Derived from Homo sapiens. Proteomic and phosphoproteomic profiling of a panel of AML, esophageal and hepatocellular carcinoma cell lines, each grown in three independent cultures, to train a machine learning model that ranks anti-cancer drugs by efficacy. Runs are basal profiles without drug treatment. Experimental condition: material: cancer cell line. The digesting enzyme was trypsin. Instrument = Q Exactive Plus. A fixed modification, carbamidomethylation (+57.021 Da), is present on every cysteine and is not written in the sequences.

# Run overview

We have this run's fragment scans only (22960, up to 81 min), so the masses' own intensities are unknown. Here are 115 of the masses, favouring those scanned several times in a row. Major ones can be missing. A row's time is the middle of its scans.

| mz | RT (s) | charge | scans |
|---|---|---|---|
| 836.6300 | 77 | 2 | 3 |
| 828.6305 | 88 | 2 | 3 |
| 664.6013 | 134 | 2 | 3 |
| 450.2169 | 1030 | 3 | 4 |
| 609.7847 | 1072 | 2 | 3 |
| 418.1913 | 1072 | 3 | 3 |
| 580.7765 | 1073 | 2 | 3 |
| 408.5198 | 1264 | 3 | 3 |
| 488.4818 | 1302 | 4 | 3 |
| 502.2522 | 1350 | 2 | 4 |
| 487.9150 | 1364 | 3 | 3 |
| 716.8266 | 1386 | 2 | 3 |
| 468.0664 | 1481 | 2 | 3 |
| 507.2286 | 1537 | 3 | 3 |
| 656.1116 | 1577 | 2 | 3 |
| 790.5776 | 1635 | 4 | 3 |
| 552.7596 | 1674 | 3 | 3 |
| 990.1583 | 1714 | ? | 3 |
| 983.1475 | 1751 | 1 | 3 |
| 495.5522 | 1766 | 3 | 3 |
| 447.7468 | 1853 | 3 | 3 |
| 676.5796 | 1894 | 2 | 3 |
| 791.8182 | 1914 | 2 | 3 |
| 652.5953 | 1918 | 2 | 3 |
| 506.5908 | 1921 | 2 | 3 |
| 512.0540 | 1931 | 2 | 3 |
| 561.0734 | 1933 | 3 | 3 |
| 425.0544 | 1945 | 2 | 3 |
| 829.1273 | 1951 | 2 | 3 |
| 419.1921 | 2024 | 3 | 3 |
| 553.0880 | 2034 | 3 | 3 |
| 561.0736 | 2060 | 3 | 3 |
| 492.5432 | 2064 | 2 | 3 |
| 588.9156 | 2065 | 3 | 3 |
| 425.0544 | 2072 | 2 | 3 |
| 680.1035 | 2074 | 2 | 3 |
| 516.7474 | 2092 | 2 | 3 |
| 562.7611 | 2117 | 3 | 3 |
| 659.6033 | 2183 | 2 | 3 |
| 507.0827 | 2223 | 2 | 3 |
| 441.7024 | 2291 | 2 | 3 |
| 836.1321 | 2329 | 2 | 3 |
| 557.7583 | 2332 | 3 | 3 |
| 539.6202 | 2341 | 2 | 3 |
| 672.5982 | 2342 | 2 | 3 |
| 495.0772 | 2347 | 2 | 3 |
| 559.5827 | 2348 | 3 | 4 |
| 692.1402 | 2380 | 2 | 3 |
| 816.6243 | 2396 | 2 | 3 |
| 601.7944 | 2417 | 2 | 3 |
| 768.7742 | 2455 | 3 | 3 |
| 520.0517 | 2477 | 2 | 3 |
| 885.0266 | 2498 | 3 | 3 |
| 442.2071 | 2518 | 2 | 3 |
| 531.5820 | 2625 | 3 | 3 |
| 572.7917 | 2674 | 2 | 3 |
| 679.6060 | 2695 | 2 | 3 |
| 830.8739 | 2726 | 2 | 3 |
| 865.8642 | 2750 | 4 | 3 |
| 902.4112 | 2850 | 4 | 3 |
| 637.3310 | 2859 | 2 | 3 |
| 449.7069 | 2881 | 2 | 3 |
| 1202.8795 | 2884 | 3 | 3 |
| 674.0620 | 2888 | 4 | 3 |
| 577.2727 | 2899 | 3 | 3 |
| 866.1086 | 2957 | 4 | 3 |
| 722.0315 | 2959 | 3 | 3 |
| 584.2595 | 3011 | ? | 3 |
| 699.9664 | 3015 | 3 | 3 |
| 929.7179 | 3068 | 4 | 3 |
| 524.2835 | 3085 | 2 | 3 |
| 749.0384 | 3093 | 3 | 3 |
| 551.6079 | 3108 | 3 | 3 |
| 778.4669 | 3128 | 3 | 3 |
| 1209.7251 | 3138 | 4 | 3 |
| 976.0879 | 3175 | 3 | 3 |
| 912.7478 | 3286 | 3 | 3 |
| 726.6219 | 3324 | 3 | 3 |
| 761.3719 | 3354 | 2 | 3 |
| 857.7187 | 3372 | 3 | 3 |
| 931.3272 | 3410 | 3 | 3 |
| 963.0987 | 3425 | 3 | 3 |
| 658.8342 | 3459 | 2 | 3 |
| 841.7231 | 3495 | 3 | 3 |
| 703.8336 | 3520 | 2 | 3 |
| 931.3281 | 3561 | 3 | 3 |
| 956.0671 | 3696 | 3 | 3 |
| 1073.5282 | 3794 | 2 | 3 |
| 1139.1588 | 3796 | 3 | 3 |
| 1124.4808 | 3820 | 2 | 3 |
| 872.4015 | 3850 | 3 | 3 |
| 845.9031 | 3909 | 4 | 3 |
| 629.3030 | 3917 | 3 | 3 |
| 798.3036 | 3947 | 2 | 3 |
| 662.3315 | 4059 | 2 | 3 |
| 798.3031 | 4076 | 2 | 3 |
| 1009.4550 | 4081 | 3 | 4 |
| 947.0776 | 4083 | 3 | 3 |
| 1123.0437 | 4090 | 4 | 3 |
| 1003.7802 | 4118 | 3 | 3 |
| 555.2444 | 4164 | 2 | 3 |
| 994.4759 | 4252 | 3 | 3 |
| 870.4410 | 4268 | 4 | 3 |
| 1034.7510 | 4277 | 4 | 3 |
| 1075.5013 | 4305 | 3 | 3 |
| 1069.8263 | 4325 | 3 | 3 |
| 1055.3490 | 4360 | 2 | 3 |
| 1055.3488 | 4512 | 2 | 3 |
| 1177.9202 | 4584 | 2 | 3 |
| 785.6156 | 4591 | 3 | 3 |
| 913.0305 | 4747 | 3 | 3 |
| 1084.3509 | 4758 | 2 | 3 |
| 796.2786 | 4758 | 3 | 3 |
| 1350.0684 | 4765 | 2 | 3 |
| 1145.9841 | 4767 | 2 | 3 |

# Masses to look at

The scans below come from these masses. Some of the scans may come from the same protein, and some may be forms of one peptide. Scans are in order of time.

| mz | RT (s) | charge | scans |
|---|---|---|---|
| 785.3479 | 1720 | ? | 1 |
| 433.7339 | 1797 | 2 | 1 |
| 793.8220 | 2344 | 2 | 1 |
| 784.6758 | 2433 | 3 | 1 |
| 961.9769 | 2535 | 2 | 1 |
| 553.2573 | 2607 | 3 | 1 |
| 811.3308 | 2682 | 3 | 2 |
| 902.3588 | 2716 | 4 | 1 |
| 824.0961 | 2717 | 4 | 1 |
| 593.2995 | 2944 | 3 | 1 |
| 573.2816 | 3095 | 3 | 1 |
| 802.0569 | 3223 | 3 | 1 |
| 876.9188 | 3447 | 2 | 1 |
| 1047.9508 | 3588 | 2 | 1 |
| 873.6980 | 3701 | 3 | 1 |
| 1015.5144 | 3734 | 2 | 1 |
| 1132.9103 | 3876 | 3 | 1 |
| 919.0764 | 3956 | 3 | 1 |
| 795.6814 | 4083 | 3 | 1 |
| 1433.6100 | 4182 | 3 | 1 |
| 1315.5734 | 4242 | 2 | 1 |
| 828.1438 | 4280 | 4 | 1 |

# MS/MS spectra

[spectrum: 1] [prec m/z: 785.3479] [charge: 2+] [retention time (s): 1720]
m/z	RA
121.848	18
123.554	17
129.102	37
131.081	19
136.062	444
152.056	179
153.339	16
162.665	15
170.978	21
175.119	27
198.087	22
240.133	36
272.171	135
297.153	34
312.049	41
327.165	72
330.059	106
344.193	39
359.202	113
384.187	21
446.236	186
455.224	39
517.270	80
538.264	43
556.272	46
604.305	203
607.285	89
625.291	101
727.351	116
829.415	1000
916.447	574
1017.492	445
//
Peptide candidates:
1) ASVS[Phospho]QTSPQSASSPR, 70%
2) AS[Phospho]VSQTSPQSASSPR, 30%
The fragments leave the site open.
Source protein: RB1-inducible coiled-coil protein 1 (RB1CC1, Q8TDY2)
Interpreted peaks, taking the likeliest candidate:
131.081,a2
175.119,y1
240.133,b3-H2O
272.171,y2
327.165,b4-H3PO4
359.202,y3
384.187,int(PQSA)
446.236,y4
455.224,b5-H3PO4
517.270,y5
556.272,b6-H3PO4
604.305,y6
829.415,y8
916.447,y9
1017.492,y10

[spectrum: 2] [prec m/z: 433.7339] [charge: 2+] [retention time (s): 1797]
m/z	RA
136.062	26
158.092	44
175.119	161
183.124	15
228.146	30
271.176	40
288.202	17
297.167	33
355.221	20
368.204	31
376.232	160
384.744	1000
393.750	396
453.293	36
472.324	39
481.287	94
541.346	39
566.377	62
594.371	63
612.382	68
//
Peptide candidates:
1) RAS[Phospho]AILR, 98%
Source protein: Large ribosomal subunit protein eL28 (RPL28, P46779)
Interpreted peaks:
158.092,y1-NH3
175.119,y1
228.146,b2
271.176,y2-NH3
288.202,y2
297.167,b3-H3PO4
368.204,b4-H3PO4
384.744,precursor-H3PO4++
472.324,y4
481.287,b5-H3PO4
541.346,y5-H3PO4
594.371,b6-H3PO4
612.382,y6-H3PO4

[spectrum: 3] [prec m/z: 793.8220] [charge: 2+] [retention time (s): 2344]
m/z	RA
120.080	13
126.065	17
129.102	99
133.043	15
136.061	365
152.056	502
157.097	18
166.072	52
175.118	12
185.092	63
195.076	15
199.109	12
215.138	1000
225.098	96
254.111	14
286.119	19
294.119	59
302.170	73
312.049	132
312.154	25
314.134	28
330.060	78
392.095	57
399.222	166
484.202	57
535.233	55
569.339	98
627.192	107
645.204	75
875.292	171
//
Peptide candidates:
1) SHS[Phospho]PSSPDPDTPSPV, 85%
2) another sequence or form, 15%
Source protein: Stromal interaction molecule 1 (STIM1, Q13586)
Interpreted peaks:
157.097,int(PS-CO)
185.092,int(PS)
199.109,int(TP)
215.138,y2
225.098,b2
294.119,b3-H3PO4
302.170,y3
314.134,int(PDT)
392.095,b3
399.222,y4
484.202,int(PSSPD)
645.204,b6-H2O
875.292,b8

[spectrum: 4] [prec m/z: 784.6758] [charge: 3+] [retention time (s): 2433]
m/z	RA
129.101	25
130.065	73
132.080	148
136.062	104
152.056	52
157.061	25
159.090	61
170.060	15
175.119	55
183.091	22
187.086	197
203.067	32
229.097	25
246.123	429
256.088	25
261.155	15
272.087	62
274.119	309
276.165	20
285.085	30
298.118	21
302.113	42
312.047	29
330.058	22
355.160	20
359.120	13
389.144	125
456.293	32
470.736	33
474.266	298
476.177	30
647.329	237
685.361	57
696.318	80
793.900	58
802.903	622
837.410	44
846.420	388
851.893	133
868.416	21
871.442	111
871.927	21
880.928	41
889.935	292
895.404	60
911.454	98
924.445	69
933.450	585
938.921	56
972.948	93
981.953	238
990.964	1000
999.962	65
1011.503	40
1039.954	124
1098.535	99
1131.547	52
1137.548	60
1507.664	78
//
Peptide candidates:
1) SWDSSSPVDRPEPEAAS[Phospho]PTTR, 99%
Source protein: Zinc finger C3HC-type protein 1 (ZC3HC1, Q86WB0)
Interpreted peaks:
159.090,immonium W
175.119,y1
203.067,int(DS)
246.123,a2
274.119,b2
276.165,y2
302.113,int(WD)
389.144,b3
474.266,y4
476.177,b4
647.329,y12-H3PO4++
685.361,y7-H3PO4
696.318,y12++
802.903,y15-H3PO4++
846.420,y16-H3PO4++
851.893,y15++
889.935,y17-H3PO4++
895.404,y16++
911.454,y9-H3PO4
933.450,y18-H3PO4++
938.921,y17++
990.964,y19-H3PO4++
1039.954,y19++
1137.548,y11-H3PO4

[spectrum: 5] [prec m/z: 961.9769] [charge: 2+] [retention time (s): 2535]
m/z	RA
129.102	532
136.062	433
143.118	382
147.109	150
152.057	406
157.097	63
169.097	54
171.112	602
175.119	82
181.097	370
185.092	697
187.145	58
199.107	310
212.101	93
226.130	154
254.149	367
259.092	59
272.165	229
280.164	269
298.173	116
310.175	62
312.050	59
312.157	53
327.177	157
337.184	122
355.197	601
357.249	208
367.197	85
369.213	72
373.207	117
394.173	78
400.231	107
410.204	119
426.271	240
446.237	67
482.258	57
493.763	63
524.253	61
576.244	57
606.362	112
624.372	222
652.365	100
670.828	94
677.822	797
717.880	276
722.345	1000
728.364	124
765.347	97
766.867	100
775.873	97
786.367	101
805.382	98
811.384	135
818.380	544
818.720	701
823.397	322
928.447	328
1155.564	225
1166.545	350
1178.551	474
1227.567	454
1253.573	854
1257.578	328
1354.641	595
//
Peptide candidates:
1) AVTTPTVSSGQATPTS[Phospho]PIK, 98%
Source protein: Protein phosphatase 1 regulatory subunit 12A (PPP1R12A, O14974)
Interpreted peaks:
129.102,y1-H2O
143.118,a2
171.112,b2
254.149,b3-H2O
272.165,b3
280.164,int(PTV-H2O)
298.173,int(PTV)
355.197,b4-H2O
357.249,y3
373.207,b4
426.271,y4-H3PO4
524.253,y4
576.244,int(PTS[Phospho]PI)
624.372,y6-H3PO4
652.365,b7-H2O
722.345,y6
766.867,y15-H2O++
775.873,y15++
805.382,y7-H2O
823.397,y7
1166.545,y11
1253.573,y12

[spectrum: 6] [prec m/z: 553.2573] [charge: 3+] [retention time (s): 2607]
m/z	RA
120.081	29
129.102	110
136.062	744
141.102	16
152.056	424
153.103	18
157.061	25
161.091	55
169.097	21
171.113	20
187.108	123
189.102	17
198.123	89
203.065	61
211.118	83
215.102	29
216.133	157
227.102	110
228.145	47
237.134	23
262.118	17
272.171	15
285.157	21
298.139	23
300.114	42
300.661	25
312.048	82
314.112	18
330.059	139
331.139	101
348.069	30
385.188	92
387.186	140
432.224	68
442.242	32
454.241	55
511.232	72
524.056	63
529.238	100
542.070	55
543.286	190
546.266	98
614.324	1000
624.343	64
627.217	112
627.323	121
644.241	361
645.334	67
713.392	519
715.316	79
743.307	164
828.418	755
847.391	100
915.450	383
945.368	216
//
Peptide candidates:
1) KSS[Phospho]FNVSDVARPEAA, 65%
2) KS[Phospho]SFNVSDVARPEAA, 35%
The fragments leave the site open.
Source protein: Rho GTPase-activating protein 45 (ARHGAP45, Q92619)
Interpreted peaks, taking the likeliest candidate:
120.081,immonium F
161.091,y2
169.097,int(VS-H2O)
171.113,int(VA)
187.108,int(VS)
198.123,b2-H2O
203.065,int(SD)
215.102,int(DV)
216.133,b2
227.102,int(PE)
228.145,int(AR)
262.118,int(FN)
285.157,b3-H3PO4
298.139,int(PEA)
314.112,b5-NH3++
387.186,y4
432.224,b4-H3PO4
442.242,int(DVAR)
454.241,int(ARPE)
543.286,y5
546.266,b5-H3PO4
614.324,y6
627.217,b5-NH3
644.241,b5
645.334,b6-H3PO4
713.392,y7
715.316,a6
743.307,b6
828.418,y8
847.391,b8-H3PO4
915.450,y9
945.368,b8

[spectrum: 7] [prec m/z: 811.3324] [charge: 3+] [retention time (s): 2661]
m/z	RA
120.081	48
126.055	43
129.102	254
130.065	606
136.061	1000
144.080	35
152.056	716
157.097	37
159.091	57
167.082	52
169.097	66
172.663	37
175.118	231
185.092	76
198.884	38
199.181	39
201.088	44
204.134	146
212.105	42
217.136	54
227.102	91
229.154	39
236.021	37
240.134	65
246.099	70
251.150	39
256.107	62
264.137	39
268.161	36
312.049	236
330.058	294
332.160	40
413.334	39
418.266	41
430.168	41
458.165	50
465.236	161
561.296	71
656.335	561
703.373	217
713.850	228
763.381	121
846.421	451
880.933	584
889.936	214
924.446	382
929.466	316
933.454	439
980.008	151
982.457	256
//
Peptide candidates:
1) S[Phospho]WDSSS[Phospho]PVDRPEPEAASPTTR, 98%
Source protein: Zinc finger C3HC-type protein 1 (ZC3HC1, Q86WB0)
Interpreted peaks:
159.091,immonium W
175.118,y1
256.107,b2-H3PO4
458.165,b4-H3PO4
465.236,y9++
561.296,y5
656.335,y12++
703.373,y7
713.850,y13++
763.381,y14++
846.421,y16-H3PO4++
889.936,y17-H3PO4++
929.466,y9
933.454,y18-H3PO4++

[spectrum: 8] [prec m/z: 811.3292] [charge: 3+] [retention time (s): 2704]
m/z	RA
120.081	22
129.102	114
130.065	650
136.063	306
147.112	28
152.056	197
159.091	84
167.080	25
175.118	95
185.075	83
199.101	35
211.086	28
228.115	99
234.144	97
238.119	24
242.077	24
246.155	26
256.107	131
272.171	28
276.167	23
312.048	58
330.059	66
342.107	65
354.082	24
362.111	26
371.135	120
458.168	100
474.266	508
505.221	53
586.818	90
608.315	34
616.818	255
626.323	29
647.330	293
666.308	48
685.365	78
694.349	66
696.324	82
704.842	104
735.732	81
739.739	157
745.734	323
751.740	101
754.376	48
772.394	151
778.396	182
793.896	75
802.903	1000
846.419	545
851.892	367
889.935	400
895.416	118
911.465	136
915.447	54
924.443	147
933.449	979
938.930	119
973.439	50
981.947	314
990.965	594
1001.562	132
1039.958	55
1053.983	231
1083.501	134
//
Relative to scan 4, this peptide measures about 79.96 Da heavier. Shared peaks include scan 4's y1, y2, y4, y12++, y15++, y16++, y17++ and y19++. Moved by the same mass: scan 4's b2 to 354.082.
Peptide candidates:
1) S[Phospho]WDSSSPVDRPEPEAAS[Phospho]PTTR, 99%
Source protein: Zinc finger C3HC-type protein 1 (ZC3HC1, Q86WB0)
Interpreted peaks:
159.091,immonium W
175.118,y1
256.107,b2-H3PO4
276.167,y2
354.082,b2
371.135,b3-H3PO4
458.168,b4-H3PO4
474.266,y4
505.221,y9++
647.330,y12-H3PO4++
685.365,y7-H3PO4
694.349,int(PVDRPE)
696.324,y12++
704.842,y13-H3PO4++
754.376,y14-H3PO4++
802.903,y15-H3PO4++
846.419,y16-H3PO4++
851.892,y15++
889.935,y17-H3PO4++
895.416,y16++
911.465,y9-H3PO4
933.449,y18-H3PO4++
938.930,y17++
973.439,y18-H2O++
990.965,y19-H3PO4++
1039.958,y19++

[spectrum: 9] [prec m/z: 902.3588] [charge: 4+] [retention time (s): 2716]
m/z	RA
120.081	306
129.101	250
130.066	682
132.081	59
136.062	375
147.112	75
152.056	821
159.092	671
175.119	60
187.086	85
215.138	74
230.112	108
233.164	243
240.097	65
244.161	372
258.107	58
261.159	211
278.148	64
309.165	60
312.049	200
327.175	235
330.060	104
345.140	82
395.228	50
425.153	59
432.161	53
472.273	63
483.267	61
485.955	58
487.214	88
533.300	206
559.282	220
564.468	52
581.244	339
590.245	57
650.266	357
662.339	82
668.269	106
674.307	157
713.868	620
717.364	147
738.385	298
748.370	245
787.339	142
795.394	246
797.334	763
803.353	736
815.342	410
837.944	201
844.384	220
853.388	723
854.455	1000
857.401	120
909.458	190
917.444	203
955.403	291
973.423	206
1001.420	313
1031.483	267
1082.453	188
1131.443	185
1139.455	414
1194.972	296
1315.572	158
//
Peptide candidates:
1) RS[Phospho]TGVSFWTQDSDENEQEQQS[Phospho]DTEEGSNKK, 40%
2) RS[Phospho]TGVSFWTQDS[Phospho]DENEQEQQSDTEEGSNKK, 15%
3) RST[Phospho]GVSFWTQDSDENEQEQQS[Phospho]DTEEGSNKK, 15%
4) RS[Phospho]TGVSFWTQDSDENEQEQQSDT[Phospho]EEGSNKK, 10%
5) another sequence or form, 20%
The fragments leave the site open.
Source protein: Protein phosphatase 1 regulatory subunit 12A (PPP1R12A, O14974), if the peptide is right
Interpreted peaks, taking the likeliest candidate:
120.081,immonium F
129.101,y1-H2O
147.112,y1
159.092,immonium W
327.175,b3-H3PO4
345.140,int(TQD)
425.153,b3
483.267,b5-H3PO4
533.300,y5
581.244,b5
650.266,b6-H2O
662.339,y6
668.269,b6
717.364,b7-H3PO4
797.334,b7-H2O
815.342,b7
973.423,a8
1001.420,b8
1082.453,y19-H3PO4++
1131.443,y19++

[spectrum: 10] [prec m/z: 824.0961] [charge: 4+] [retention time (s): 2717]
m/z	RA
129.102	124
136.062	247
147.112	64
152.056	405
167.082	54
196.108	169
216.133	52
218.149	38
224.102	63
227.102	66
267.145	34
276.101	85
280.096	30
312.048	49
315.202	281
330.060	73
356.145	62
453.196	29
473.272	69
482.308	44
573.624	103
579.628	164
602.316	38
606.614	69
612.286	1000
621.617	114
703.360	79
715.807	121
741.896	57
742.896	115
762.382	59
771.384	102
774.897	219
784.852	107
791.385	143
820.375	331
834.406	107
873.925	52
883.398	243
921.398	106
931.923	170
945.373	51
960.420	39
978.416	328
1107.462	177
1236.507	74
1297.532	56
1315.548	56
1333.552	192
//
Peptide candidates:
1) KSS[Phospho]FNVSDVARPEAAGS[Phospho]PPEEGGCTEGTPAK at M+1, 50%
2) KSSFNVS[Phospho]DVARPEAAGS[Phospho]PPEEGGCTEGTPAK at M+1, 30%
3) KS[Phospho]SFNVSDVARPEAAGS[Phospho]PPEEGGCTEGTPAK at M+1, 10%
The fragments leave the site open.
Source protein: Rho GTPase-activating protein 45 (ARHGAP45, Q92619)
Interpreted peaks, taking the likeliest candidate:
129.102,y1-H2O
147.112,y1
216.133,b2
218.149,y2
315.202,y3
356.145,int(PEE)
453.196,int(PPEE)
473.272,y5
602.316,y6
703.360,y7
771.384,b15-H3PO4++
784.852,b14++
820.375,b15++
883.398,b17-H3PO4++
931.923,b18-H3PO4++
945.373,b8
1315.548,y13-NH3

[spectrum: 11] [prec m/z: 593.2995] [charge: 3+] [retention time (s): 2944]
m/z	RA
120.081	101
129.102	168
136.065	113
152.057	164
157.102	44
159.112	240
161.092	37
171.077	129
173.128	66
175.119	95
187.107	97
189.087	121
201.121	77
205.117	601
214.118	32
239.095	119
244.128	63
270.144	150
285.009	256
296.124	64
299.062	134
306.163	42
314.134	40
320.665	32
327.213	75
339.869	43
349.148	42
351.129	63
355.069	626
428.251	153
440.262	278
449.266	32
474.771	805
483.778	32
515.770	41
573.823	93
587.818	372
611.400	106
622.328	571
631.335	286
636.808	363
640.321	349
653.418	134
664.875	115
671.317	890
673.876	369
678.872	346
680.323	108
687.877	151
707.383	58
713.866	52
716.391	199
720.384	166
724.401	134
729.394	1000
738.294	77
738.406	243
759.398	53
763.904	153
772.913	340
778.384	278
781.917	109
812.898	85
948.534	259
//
Peptide candidates:
1) RLGGLRPES[Phospho]PESLTSV, 99%
Source protein: Coiled-coil domain-containing protein 86 (CCDC86, Q9H6F5)
Interpreted peaks:
161.092,int(TS-CO)
171.077,int(TS-H2O)
173.128,int(SL-CO)
187.107,y2-H2O
189.087,int(TS)
201.121,int(SL)
205.117,y2
296.124,int(PES-H2O)
306.163,y3
314.134,int(PES)
327.213,b3
440.262,b8++
474.771,b9-H3PO4++
587.818,b11-H3PO4++
631.335,b12-H3PO4++
636.808,b11++
653.418,b6
671.317,b12-H2O++
680.323,b12++
687.877,b13-H3PO4++
738.406,b14-H3PO4++
778.384,b14-H2O++
781.917,b15-H3PO4++
948.534,b9-H3PO4

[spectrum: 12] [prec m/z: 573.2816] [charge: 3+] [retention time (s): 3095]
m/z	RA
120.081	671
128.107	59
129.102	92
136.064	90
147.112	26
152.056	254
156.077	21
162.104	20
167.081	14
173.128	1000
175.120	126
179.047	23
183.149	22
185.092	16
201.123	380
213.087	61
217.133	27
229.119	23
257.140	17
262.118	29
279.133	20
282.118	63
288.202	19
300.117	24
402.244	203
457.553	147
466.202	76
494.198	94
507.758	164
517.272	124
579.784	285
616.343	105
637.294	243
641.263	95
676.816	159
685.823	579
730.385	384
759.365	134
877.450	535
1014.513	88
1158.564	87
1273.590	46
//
Peptide candidates:
1) SIFPDSGHFNVDNIR, 99%
Source protein: T-complex protein 1 subunit theta (CCT8, P50990)
Interpreted peaks:
120.081,immonium F
173.128,a2
175.120,y1
185.092,int(PD-CO)
201.123,b2
213.087,int(PD)
262.118,int(FN)
282.118,int(SGH)
288.202,y2
300.117,int(PDS)
402.244,y3
457.553,y12+++
494.198,int(PDSGH)
507.758,y8++
517.272,y4
579.784,y10++
616.343,y5
637.294,y11++
641.263,int(PDSGHF)
676.816,y12-H2O++
685.823,y12++
730.385,y6
759.365,y13++
877.450,y7
1014.513,y8
1158.564,y10
1273.590,y11

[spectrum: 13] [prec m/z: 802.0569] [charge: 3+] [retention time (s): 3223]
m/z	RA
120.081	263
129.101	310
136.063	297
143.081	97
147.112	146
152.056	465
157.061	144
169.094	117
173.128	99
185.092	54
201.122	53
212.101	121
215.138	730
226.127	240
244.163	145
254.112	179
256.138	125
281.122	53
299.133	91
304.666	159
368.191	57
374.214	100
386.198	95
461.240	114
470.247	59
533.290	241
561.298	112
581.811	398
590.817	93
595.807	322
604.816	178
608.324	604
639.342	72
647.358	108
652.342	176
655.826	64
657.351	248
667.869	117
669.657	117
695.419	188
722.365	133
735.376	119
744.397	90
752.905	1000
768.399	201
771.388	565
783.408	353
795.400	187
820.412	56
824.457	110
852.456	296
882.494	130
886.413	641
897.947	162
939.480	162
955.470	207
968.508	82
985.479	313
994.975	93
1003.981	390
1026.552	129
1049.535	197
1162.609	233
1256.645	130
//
Peptide candidates:
1) PRPTEATVSLS[Phospho]SLVDYPHQAR, 70%
2) PRPTEATVSLSS[Phospho]LVDYPHQAR, 15%
3) PRPTEATVS[Phospho]LSSLVDYPHQAR, 5%
The fragments leave the site open.
Source protein: Rho GTPase-activating protein 45 (ARHGAP45, Q92619)
Interpreted peaks, taking the likeliest candidate:
256.138,y4++
304.666,y5++
368.191,b7-H2O++
374.214,y3
386.198,y6++
461.240,b9-H2O++
470.247,b9++
561.298,b11-H3PO4++
604.816,b12-H3PO4++
608.324,y5
652.342,b6
735.376,b7-H2O
768.399,b15-H3PO4++
771.388,y6
824.457,a8
852.456,b8
886.413,y7
939.480,b9
985.479,y8

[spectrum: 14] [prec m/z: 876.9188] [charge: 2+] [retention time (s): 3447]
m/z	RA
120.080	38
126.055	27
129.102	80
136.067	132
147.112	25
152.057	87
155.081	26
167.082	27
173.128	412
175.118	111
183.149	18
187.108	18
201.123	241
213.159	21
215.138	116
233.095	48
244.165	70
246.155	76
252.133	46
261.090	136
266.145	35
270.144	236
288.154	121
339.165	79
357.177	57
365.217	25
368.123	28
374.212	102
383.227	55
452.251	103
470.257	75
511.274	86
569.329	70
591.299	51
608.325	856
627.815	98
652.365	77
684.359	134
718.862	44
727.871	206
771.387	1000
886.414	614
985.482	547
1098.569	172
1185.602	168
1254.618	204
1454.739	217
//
Peptide candidates:
1) TVSLS[Phospho]SLVDYPHQAR, 98%
Source protein: Rho GTPase-activating protein 45 (ARHGAP45, Q92619)
Interpreted peaks:
173.128,a2
175.118,y1
187.108,int(VS)
201.123,b2
213.159,int(LV)
246.155,y2
270.144,b3-H2O
288.154,b3
368.123,int(SLS[Phospho])
374.212,y3
383.227,b4-H2O
470.257,b5-H3PO4
511.274,y4
591.299,y5-NH3
608.325,y5
627.815,y11-H3PO4++
684.359,y12-H3PO4++
727.871,y13-H3PO4++
771.387,y6
886.414,y7
985.482,y8
1098.569,y9
1185.602,y10
1254.618,y11-H3PO4
1454.739,y13-H3PO4

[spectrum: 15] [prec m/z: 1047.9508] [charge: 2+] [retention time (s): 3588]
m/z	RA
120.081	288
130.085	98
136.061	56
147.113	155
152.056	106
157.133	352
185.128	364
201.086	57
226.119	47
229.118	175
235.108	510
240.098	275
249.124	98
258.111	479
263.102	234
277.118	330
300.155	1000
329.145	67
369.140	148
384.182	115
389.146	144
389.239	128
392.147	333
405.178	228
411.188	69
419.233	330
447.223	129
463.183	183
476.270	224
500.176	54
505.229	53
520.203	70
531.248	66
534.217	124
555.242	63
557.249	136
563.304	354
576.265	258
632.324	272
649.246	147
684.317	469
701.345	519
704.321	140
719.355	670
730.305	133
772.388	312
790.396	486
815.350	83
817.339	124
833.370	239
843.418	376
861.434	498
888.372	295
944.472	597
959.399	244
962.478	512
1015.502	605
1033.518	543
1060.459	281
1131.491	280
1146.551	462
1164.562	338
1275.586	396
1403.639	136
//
Peptide candidates:
1) ALDFEQEMATAASS[Phospho]SSLEK, 90%
2) ALDFEQEMATAASSS[Phospho]SLEK, 5%
The fragments leave the site open.
Source protein: Actin, cytoplasmic 2 (ACTG1, P63261) (or a close relative)
Interpreted peaks, taking the likeliest candidate:
120.081,immonium F
130.085,y1-NH3
147.113,y1
157.133,a2
185.128,b2
229.118,int(LD)
235.108,int(DF-CO)
249.124,int(FE-CO)
263.102,int(DF)
277.118,int(FE)
300.155,b3
389.146,int(QEM)
389.239,y3
392.147,int(DFE)
405.178,int(FEQ)
447.223,b4
476.270,y4
505.229,int(LDFE)
520.203,int(DFEQ)
534.217,int(FEQE)
557.249,y11-H2O++
563.304,y5
576.265,b5
632.324,y6-H3PO4
704.321,b6
719.355,y7-H3PO4
730.305,y6
790.396,y8-H3PO4
815.350,b7-H2O
817.339,y7
833.370,b7
861.434,y9-H3PO4
888.372,y8
959.399,y9
962.478,y10-H3PO4
1033.518,y11-H3PO4
1060.459,y10
1131.491,y11
1164.562,y12-H3PO4

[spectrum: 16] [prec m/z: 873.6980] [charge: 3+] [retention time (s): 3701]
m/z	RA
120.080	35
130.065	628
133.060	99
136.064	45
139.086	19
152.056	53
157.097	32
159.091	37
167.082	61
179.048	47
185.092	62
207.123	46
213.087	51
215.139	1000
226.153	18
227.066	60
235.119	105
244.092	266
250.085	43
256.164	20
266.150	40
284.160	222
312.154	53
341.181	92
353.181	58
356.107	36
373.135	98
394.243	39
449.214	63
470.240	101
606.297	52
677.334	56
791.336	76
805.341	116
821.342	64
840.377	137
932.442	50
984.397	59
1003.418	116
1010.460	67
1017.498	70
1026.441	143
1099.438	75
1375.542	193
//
Peptide candidates:
1) DQEPDVHYDFEPHVSANAWS[Phospho]PV, 90%
Source protein: Rho GTPase-activating protein 45 (ARHGAP45, Q92619)
Interpreted peaks:
120.080,immonium F
159.091,immonium W
185.092,int(PD-CO)
207.123,int(PH-CO)
213.087,int(PD)
215.139,y2
227.066,b2-NH3
235.119,int(PH)
244.092,b2
284.160,y3-H3PO4
312.154,int(PDV)
356.107,b3-NH3
373.135,b3
449.214,int(PDVH)
470.240,y4-H3PO4
606.297,int(PHVSAN)
821.342,b7
984.397,b8
1026.441,b18++
1099.438,b9
1375.542,b11

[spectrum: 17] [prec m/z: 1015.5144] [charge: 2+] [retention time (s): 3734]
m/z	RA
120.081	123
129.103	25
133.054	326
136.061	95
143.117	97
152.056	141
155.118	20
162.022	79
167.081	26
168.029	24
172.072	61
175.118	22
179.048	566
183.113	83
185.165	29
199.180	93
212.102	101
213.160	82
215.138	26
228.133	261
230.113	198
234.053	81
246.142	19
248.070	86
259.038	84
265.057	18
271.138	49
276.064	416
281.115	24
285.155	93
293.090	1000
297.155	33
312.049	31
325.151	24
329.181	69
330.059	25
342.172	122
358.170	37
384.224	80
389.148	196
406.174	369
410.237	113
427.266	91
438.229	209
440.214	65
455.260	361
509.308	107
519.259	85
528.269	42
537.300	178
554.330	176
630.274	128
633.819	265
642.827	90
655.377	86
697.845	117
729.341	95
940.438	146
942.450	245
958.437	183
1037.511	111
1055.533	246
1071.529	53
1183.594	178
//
Peptide candidates:
1) AVGNIVTGDDIQTQVILNC, 99%
Source protein: Importin subunit alpha-7 (KPNA6, O60684) (or a close relative)
Interpreted peaks:
143.117,a2
172.072,int(GN)
179.048,y1
185.165,int(IV-CO)
212.102,int(QT-H2O)
213.160,int(IV)
228.133,b3
230.113,int(QT)
271.138,int(VGN)
276.064,y2-NH3
285.155,int(GNI)
293.090,y2
325.151,b4-NH3
329.181,int(TQV)
358.170,int(QTQ)
384.224,int(VGNI)
389.148,y3-NH3
406.174,y3
427.266,a5
438.229,b5-NH3
455.260,b5
519.259,y4
537.300,b6-NH3
554.330,b6
655.377,b7
942.450,b10
1055.533,b11
1183.594,b12

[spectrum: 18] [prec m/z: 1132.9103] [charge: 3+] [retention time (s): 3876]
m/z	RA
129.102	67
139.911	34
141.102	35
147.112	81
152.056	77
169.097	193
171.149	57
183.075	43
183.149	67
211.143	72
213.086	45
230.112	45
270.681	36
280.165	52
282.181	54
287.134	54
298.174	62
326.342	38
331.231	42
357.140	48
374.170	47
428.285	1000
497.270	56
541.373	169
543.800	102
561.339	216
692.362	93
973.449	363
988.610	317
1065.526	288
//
Peptide candidates:
1) KSEAEDLAEPLSSTEGVAPLSQAPS[Phospho]PLAIPAIK, 60%
2) another sequence or form, 40%
Source protein: Nuclear factor related to kappa-B-binding protein (NFRKB, Q6P4R8), if the peptide is right
Interpreted peaks:
129.102,y1-H2O
141.102,int(AP-CO)
147.112,y1
169.097,int(AP)
183.149,int(PL-CO)
211.143,int(PL)
280.165,int(PLS-H2O)
282.181,int(APL)
287.134,int(SQA)
298.174,int(PLS)
331.231,y3
428.285,y4
497.270,int(PLSQA)
541.373,y5
543.800,y10++
973.449,b9
988.610,y10-H3PO4

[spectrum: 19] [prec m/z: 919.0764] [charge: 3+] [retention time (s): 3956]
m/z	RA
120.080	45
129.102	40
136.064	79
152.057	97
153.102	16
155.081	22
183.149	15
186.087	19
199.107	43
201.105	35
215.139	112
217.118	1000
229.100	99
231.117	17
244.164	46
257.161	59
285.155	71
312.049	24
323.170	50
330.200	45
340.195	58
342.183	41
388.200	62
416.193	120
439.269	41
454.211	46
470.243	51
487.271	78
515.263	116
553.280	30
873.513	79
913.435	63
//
Peptide candidates:
1) AGGVMVMPEGADTVSRPS[Phospho]PDYPMLPT, 40%
2) AGGVMVMPEGADTVS[Phospho]RPSPDYPMLPT, 10%
3) AGGVMVMPEGADTVSRPSPDY[Phospho]PMLPT, 5%
4) another sequence or form, 45%
The fragments leave the site open.
Source protein: Protein ENL (MLLT1, Q03111), if the peptide is right
Interpreted peaks, taking the likeliest candidate:
186.087,b3
199.107,y2-H2O
201.105,int(MP-CO)
217.118,y2
229.100,int(MP)
231.117,int(VM)
257.161,a4
285.155,b4
330.200,y3
342.183,int(PML)
388.200,a5
416.193,b5
487.271,a6
515.263,b6

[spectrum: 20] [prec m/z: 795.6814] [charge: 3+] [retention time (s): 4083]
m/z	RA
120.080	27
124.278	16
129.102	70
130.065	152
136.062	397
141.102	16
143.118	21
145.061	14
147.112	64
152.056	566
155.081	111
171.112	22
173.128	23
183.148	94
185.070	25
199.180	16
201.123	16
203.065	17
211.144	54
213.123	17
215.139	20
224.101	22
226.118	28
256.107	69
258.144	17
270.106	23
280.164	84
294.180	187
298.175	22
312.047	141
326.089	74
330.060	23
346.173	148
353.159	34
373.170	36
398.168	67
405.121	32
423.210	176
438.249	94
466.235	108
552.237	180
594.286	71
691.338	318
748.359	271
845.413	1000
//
Peptide candidates:
1) S[Phospho]WPLSISDSDSGLDPGPGAGDFK, 65%
2) SWPLS[Phospho]ISDSDSGLDPGPGAGDFK, 10%
3) SWPLSISDSDS[Phospho]GLDPGPGAGDFK, 5%
4) SWPLSIS[Phospho]DSDSGLDPGPGAGDFK, 5%
5) another sequence or form, 15%
The fragments leave the site open.
Source protein: Rho GTPase-activating protein 45 (ARHGAP45, Q92619)
Interpreted peaks, taking the likeliest candidate:
120.080,immonium F
129.102,y1-H2O
143.118,int(GL-CO)
145.061,int(SG)
147.112,y1
155.081,int(PG)
171.112,int(GL)
173.128,int(LS-CO)
183.148,int(PL-CO)
201.123,int(LS)
203.065,int(SD)
211.144,int(PL)
226.118,int(PGA)
256.107,b2-H3PO4
258.144,int(SGL)
270.106,int(DPG)
280.164,int(PLS-H2O)
294.180,y2
298.175,int(PLS)
326.089,a2
346.173,y7++
353.159,b3-H3PO4
373.170,int(DSGL)
398.168,int(PGAGD)
405.121,int(SDSD)
423.210,y9++
594.286,y6
691.338,y7
748.359,y8
845.413,y9

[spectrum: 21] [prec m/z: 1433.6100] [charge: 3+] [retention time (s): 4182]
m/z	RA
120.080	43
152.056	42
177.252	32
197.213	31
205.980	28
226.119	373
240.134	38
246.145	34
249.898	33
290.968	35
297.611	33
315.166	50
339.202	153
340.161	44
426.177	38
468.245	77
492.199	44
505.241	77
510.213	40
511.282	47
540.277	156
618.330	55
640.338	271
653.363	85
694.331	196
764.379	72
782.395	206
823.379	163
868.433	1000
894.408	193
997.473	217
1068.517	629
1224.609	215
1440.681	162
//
Peptide candidates:
1) LSNPQIEWQNS[Phospho]TIDSEDGEQFDNMTDGVAEPMHGSLAGV, 35%
2) LSNPQIEWQNSTIDS[Phospho]EDGEQFDNMTDGVAEPMHGSLAGV, 35%
3) LSNPQIEWQNST[Phospho]IDSEDGEQFDNMTDGVAEPMHGSLAGV, 15%
The fragments leave the site open.
Source protein: Activity-dependent neuroprotector homeobox protein (ADNP, Q9H2P0)
Interpreted peaks, taking the likeliest candidate:
120.080,immonium F
226.119,int(PQ)
246.145,y3
315.166,b3
339.202,int(PQI)
340.161,int(NPQ)
468.245,int(PQIE)
510.213,int(PMHGS)
540.277,b5
640.338,y7
653.363,b6
782.395,b7
868.433,y9
997.473,y10
1068.517,y11
1224.609,y13
1440.681,y15

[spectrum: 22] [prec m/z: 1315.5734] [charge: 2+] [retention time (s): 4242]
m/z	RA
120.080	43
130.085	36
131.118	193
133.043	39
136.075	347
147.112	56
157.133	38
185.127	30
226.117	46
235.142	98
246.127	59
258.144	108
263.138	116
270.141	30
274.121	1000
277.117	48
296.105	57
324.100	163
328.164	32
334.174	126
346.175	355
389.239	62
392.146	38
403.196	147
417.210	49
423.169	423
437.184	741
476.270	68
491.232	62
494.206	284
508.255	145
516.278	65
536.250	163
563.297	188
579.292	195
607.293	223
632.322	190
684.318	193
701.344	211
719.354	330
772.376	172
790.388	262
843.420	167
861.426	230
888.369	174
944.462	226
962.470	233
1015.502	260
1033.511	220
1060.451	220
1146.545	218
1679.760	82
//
Against scan 15, this peptide measures about 535.25 Da heavier. The peaks in common include that scan's y1, y3, y4, y5, y8 and y10.
Peptide candidates:
1) LCYVALDFEQEMATAASS[Phospho]SSLEK, 85%
2) LCYVALDFEQEMATAASSS[Phospho]SLEK, 10%
The fragments leave the site open.
Source protein: Actin, cytoplasmic 2 (ACTG1, P63261) (or a close relative)
Interpreted peaks, taking the likeliest candidate:
120.080,immonium F
130.085,y1-NH3
133.043,immonium C(cam)
136.075,immonium Y
147.112,y1
157.133,int(AL-CO)
185.127,int(AL)
235.142,int(YV-CO)
246.127,a2
258.144,y2-H2O
263.138,int(YV)
274.121,b2
277.117,int(FE)
296.105,int(CY-CO)
324.100,int(CY)
334.174,int(YVA)
389.239,y3
392.146,int(DFE)
423.169,int(CYV)
437.184,b3
476.270,y4
494.206,int(CYVA)
508.255,a4
536.250,b4
563.297,y5
579.292,a5
607.293,b5
632.322,y6-H3PO4
719.354,y7-H3PO4
790.388,y8-H3PO4
861.426,y9-H3PO4
888.369,y8
962.470,y10-H3PO4
1033.511,y11-H3PO4
1060.451,y10

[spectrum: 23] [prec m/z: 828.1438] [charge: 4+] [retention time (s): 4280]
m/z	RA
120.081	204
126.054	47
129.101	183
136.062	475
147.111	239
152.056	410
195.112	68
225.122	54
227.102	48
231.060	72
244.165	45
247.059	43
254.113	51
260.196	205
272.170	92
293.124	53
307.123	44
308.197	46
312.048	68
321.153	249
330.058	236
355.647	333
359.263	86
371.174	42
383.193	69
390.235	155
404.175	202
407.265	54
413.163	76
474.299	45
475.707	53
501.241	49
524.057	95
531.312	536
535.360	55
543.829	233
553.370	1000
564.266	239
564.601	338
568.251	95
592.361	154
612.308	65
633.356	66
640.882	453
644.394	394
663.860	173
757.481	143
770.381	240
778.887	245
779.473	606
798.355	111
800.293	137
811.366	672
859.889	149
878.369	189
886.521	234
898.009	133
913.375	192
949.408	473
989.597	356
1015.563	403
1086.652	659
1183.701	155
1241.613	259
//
Peptide candidates:
1) YPLCSADAAVSTT[Phospho]PPGS[Phospho]PPPPPPLPEPPVLK, 55%
2) YPLCSADAAVS[Phospho]TTPPGS[Phospho]PPPPPPLPEPPVLK, 20%
3) YPLCSADAAVST[Phospho]TPPGS[Phospho]PPPPPPLPEPPVLK, 10%
4) another sequence or form, 15%
The fragments leave the site open.
Source protein: Death-inducer obliterator 1 (DIDO1, Q9BTC0)
Interpreted peaks, taking the likeliest candidate:
129.101,y1-H2O
147.111,y1
260.196,y2
308.197,int(PPL)
359.263,y3
371.174,int(PLC)
390.235,y7++
407.265,int(PPVL)
543.829,y10++
553.370,y5
592.361,y11++
633.356,int(PEPPVL)
640.882,y12++
878.369,b8
898.009,y18-H3PO4++
949.408,b9
989.597,y9
1086.652,y10
1183.701,y11

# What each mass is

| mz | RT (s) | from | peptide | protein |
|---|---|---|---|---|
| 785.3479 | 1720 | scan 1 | ASVS[Phospho]QTSPQSASSPR (site uncertain) | RB1CC1 |
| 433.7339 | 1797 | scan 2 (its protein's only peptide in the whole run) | RAS[Phospho]AILR | RPL28 (rests on one peptide) |
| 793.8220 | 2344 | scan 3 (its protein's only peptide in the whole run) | SHS[Phospho]PSSPDPDTPSPV | STIM1 (rests on one peptide) |
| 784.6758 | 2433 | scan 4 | SWDSSSPVDRPEPEAAS[Phospho]PTTR | ZC3HC1 |
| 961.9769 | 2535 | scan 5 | AVTTPTVSSGQATPTS[Phospho]PIK | PPP1R12A |
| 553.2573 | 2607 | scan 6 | KSS[Phospho]FNVSDVARPEAA (site uncertain) | ARHGAP45 |
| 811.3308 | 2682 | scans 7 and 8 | S[Phospho]WDSSSPVDRPEPEAAS[Phospho]PTTR | ZC3HC1 |
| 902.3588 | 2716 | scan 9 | RS[Phospho]TGVSFWTQDSDENEQEQQS[Phospho]DTEEGSNKK (only a guess) | PPP1R12A, if the peptide is right |
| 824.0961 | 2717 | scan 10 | KSS[Phospho]FNVSDVARPEAAGS[Phospho]PPEEGGCTEGTPAK at M+1 (site uncertain) | ARHGAP45 |
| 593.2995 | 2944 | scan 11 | RLGGLRPES[Phospho]PESLTSV | CCDC86 |
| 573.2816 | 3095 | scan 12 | SIFPDSGHFNVDNIR | CCT8 |
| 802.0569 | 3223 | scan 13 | PRPTEATVSLS[Phospho]SLVDYPHQAR (site uncertain) | ARHGAP45 |
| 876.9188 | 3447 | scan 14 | TVSLS[Phospho]SLVDYPHQAR | ARHGAP45 |
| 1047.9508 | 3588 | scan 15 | ALDFEQEMATAASS[Phospho]SSLEK (site uncertain) | ACTG1 (or a close relative) |
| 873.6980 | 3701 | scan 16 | DQEPDVHYDFEPHVSANAWS[Phospho]PV | ARHGAP45 |
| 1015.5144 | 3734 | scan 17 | AVGNIVTGDDIQTQVILNC | KPNA6 (or a close relative) |
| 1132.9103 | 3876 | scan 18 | KSEAEDLAEPLSSTEGVAPLSQAPS[Phospho]PLAIPAIK (uncertain) | NFRKB, if the peptide is right |
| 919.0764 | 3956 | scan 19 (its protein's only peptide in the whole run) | AGGVMVMPEGADTVSRPS[Phospho]PDYPMLPT (only a guess) | MLLT1, if the peptide is right (rests on one peptide) |
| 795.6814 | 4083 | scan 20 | S[Phospho]WPLSISDSDSGLDPGPGAGDFK (site uncertain) | ARHGAP45 |
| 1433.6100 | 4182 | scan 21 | LSNPQIEWQNS[Phospho]TIDSEDGEQFDNMTDGVAEPMHGSLAGV (site uncertain) | ADNP |
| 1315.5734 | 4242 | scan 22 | LCYVALDFEQEMATAASS[Phospho]SSLEK (site uncertain) | ACTG1 (or a close relative) |
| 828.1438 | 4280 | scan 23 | YPLCSADAAVSTT[Phospho]PPGS[Phospho]PPPPPPLPEPPVLK (site uncertain) | DIDO1 |

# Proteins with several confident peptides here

- Scans 6, 10, 13, 14, 16 and 20: 6 peptides of Rho GTPase-activating protein 45 (ARHGAP45, Q92619). These scans cover residues 550-571, 576-606, 619-641 and 941-961 of its 1136 residues.
- Scans 15 and 22: 2 peptides of Actin, cytoplasmic 2 (ACTG1, P63261). These scans cover residues 216-238 of its 375 residues. Each could also come from a close relative.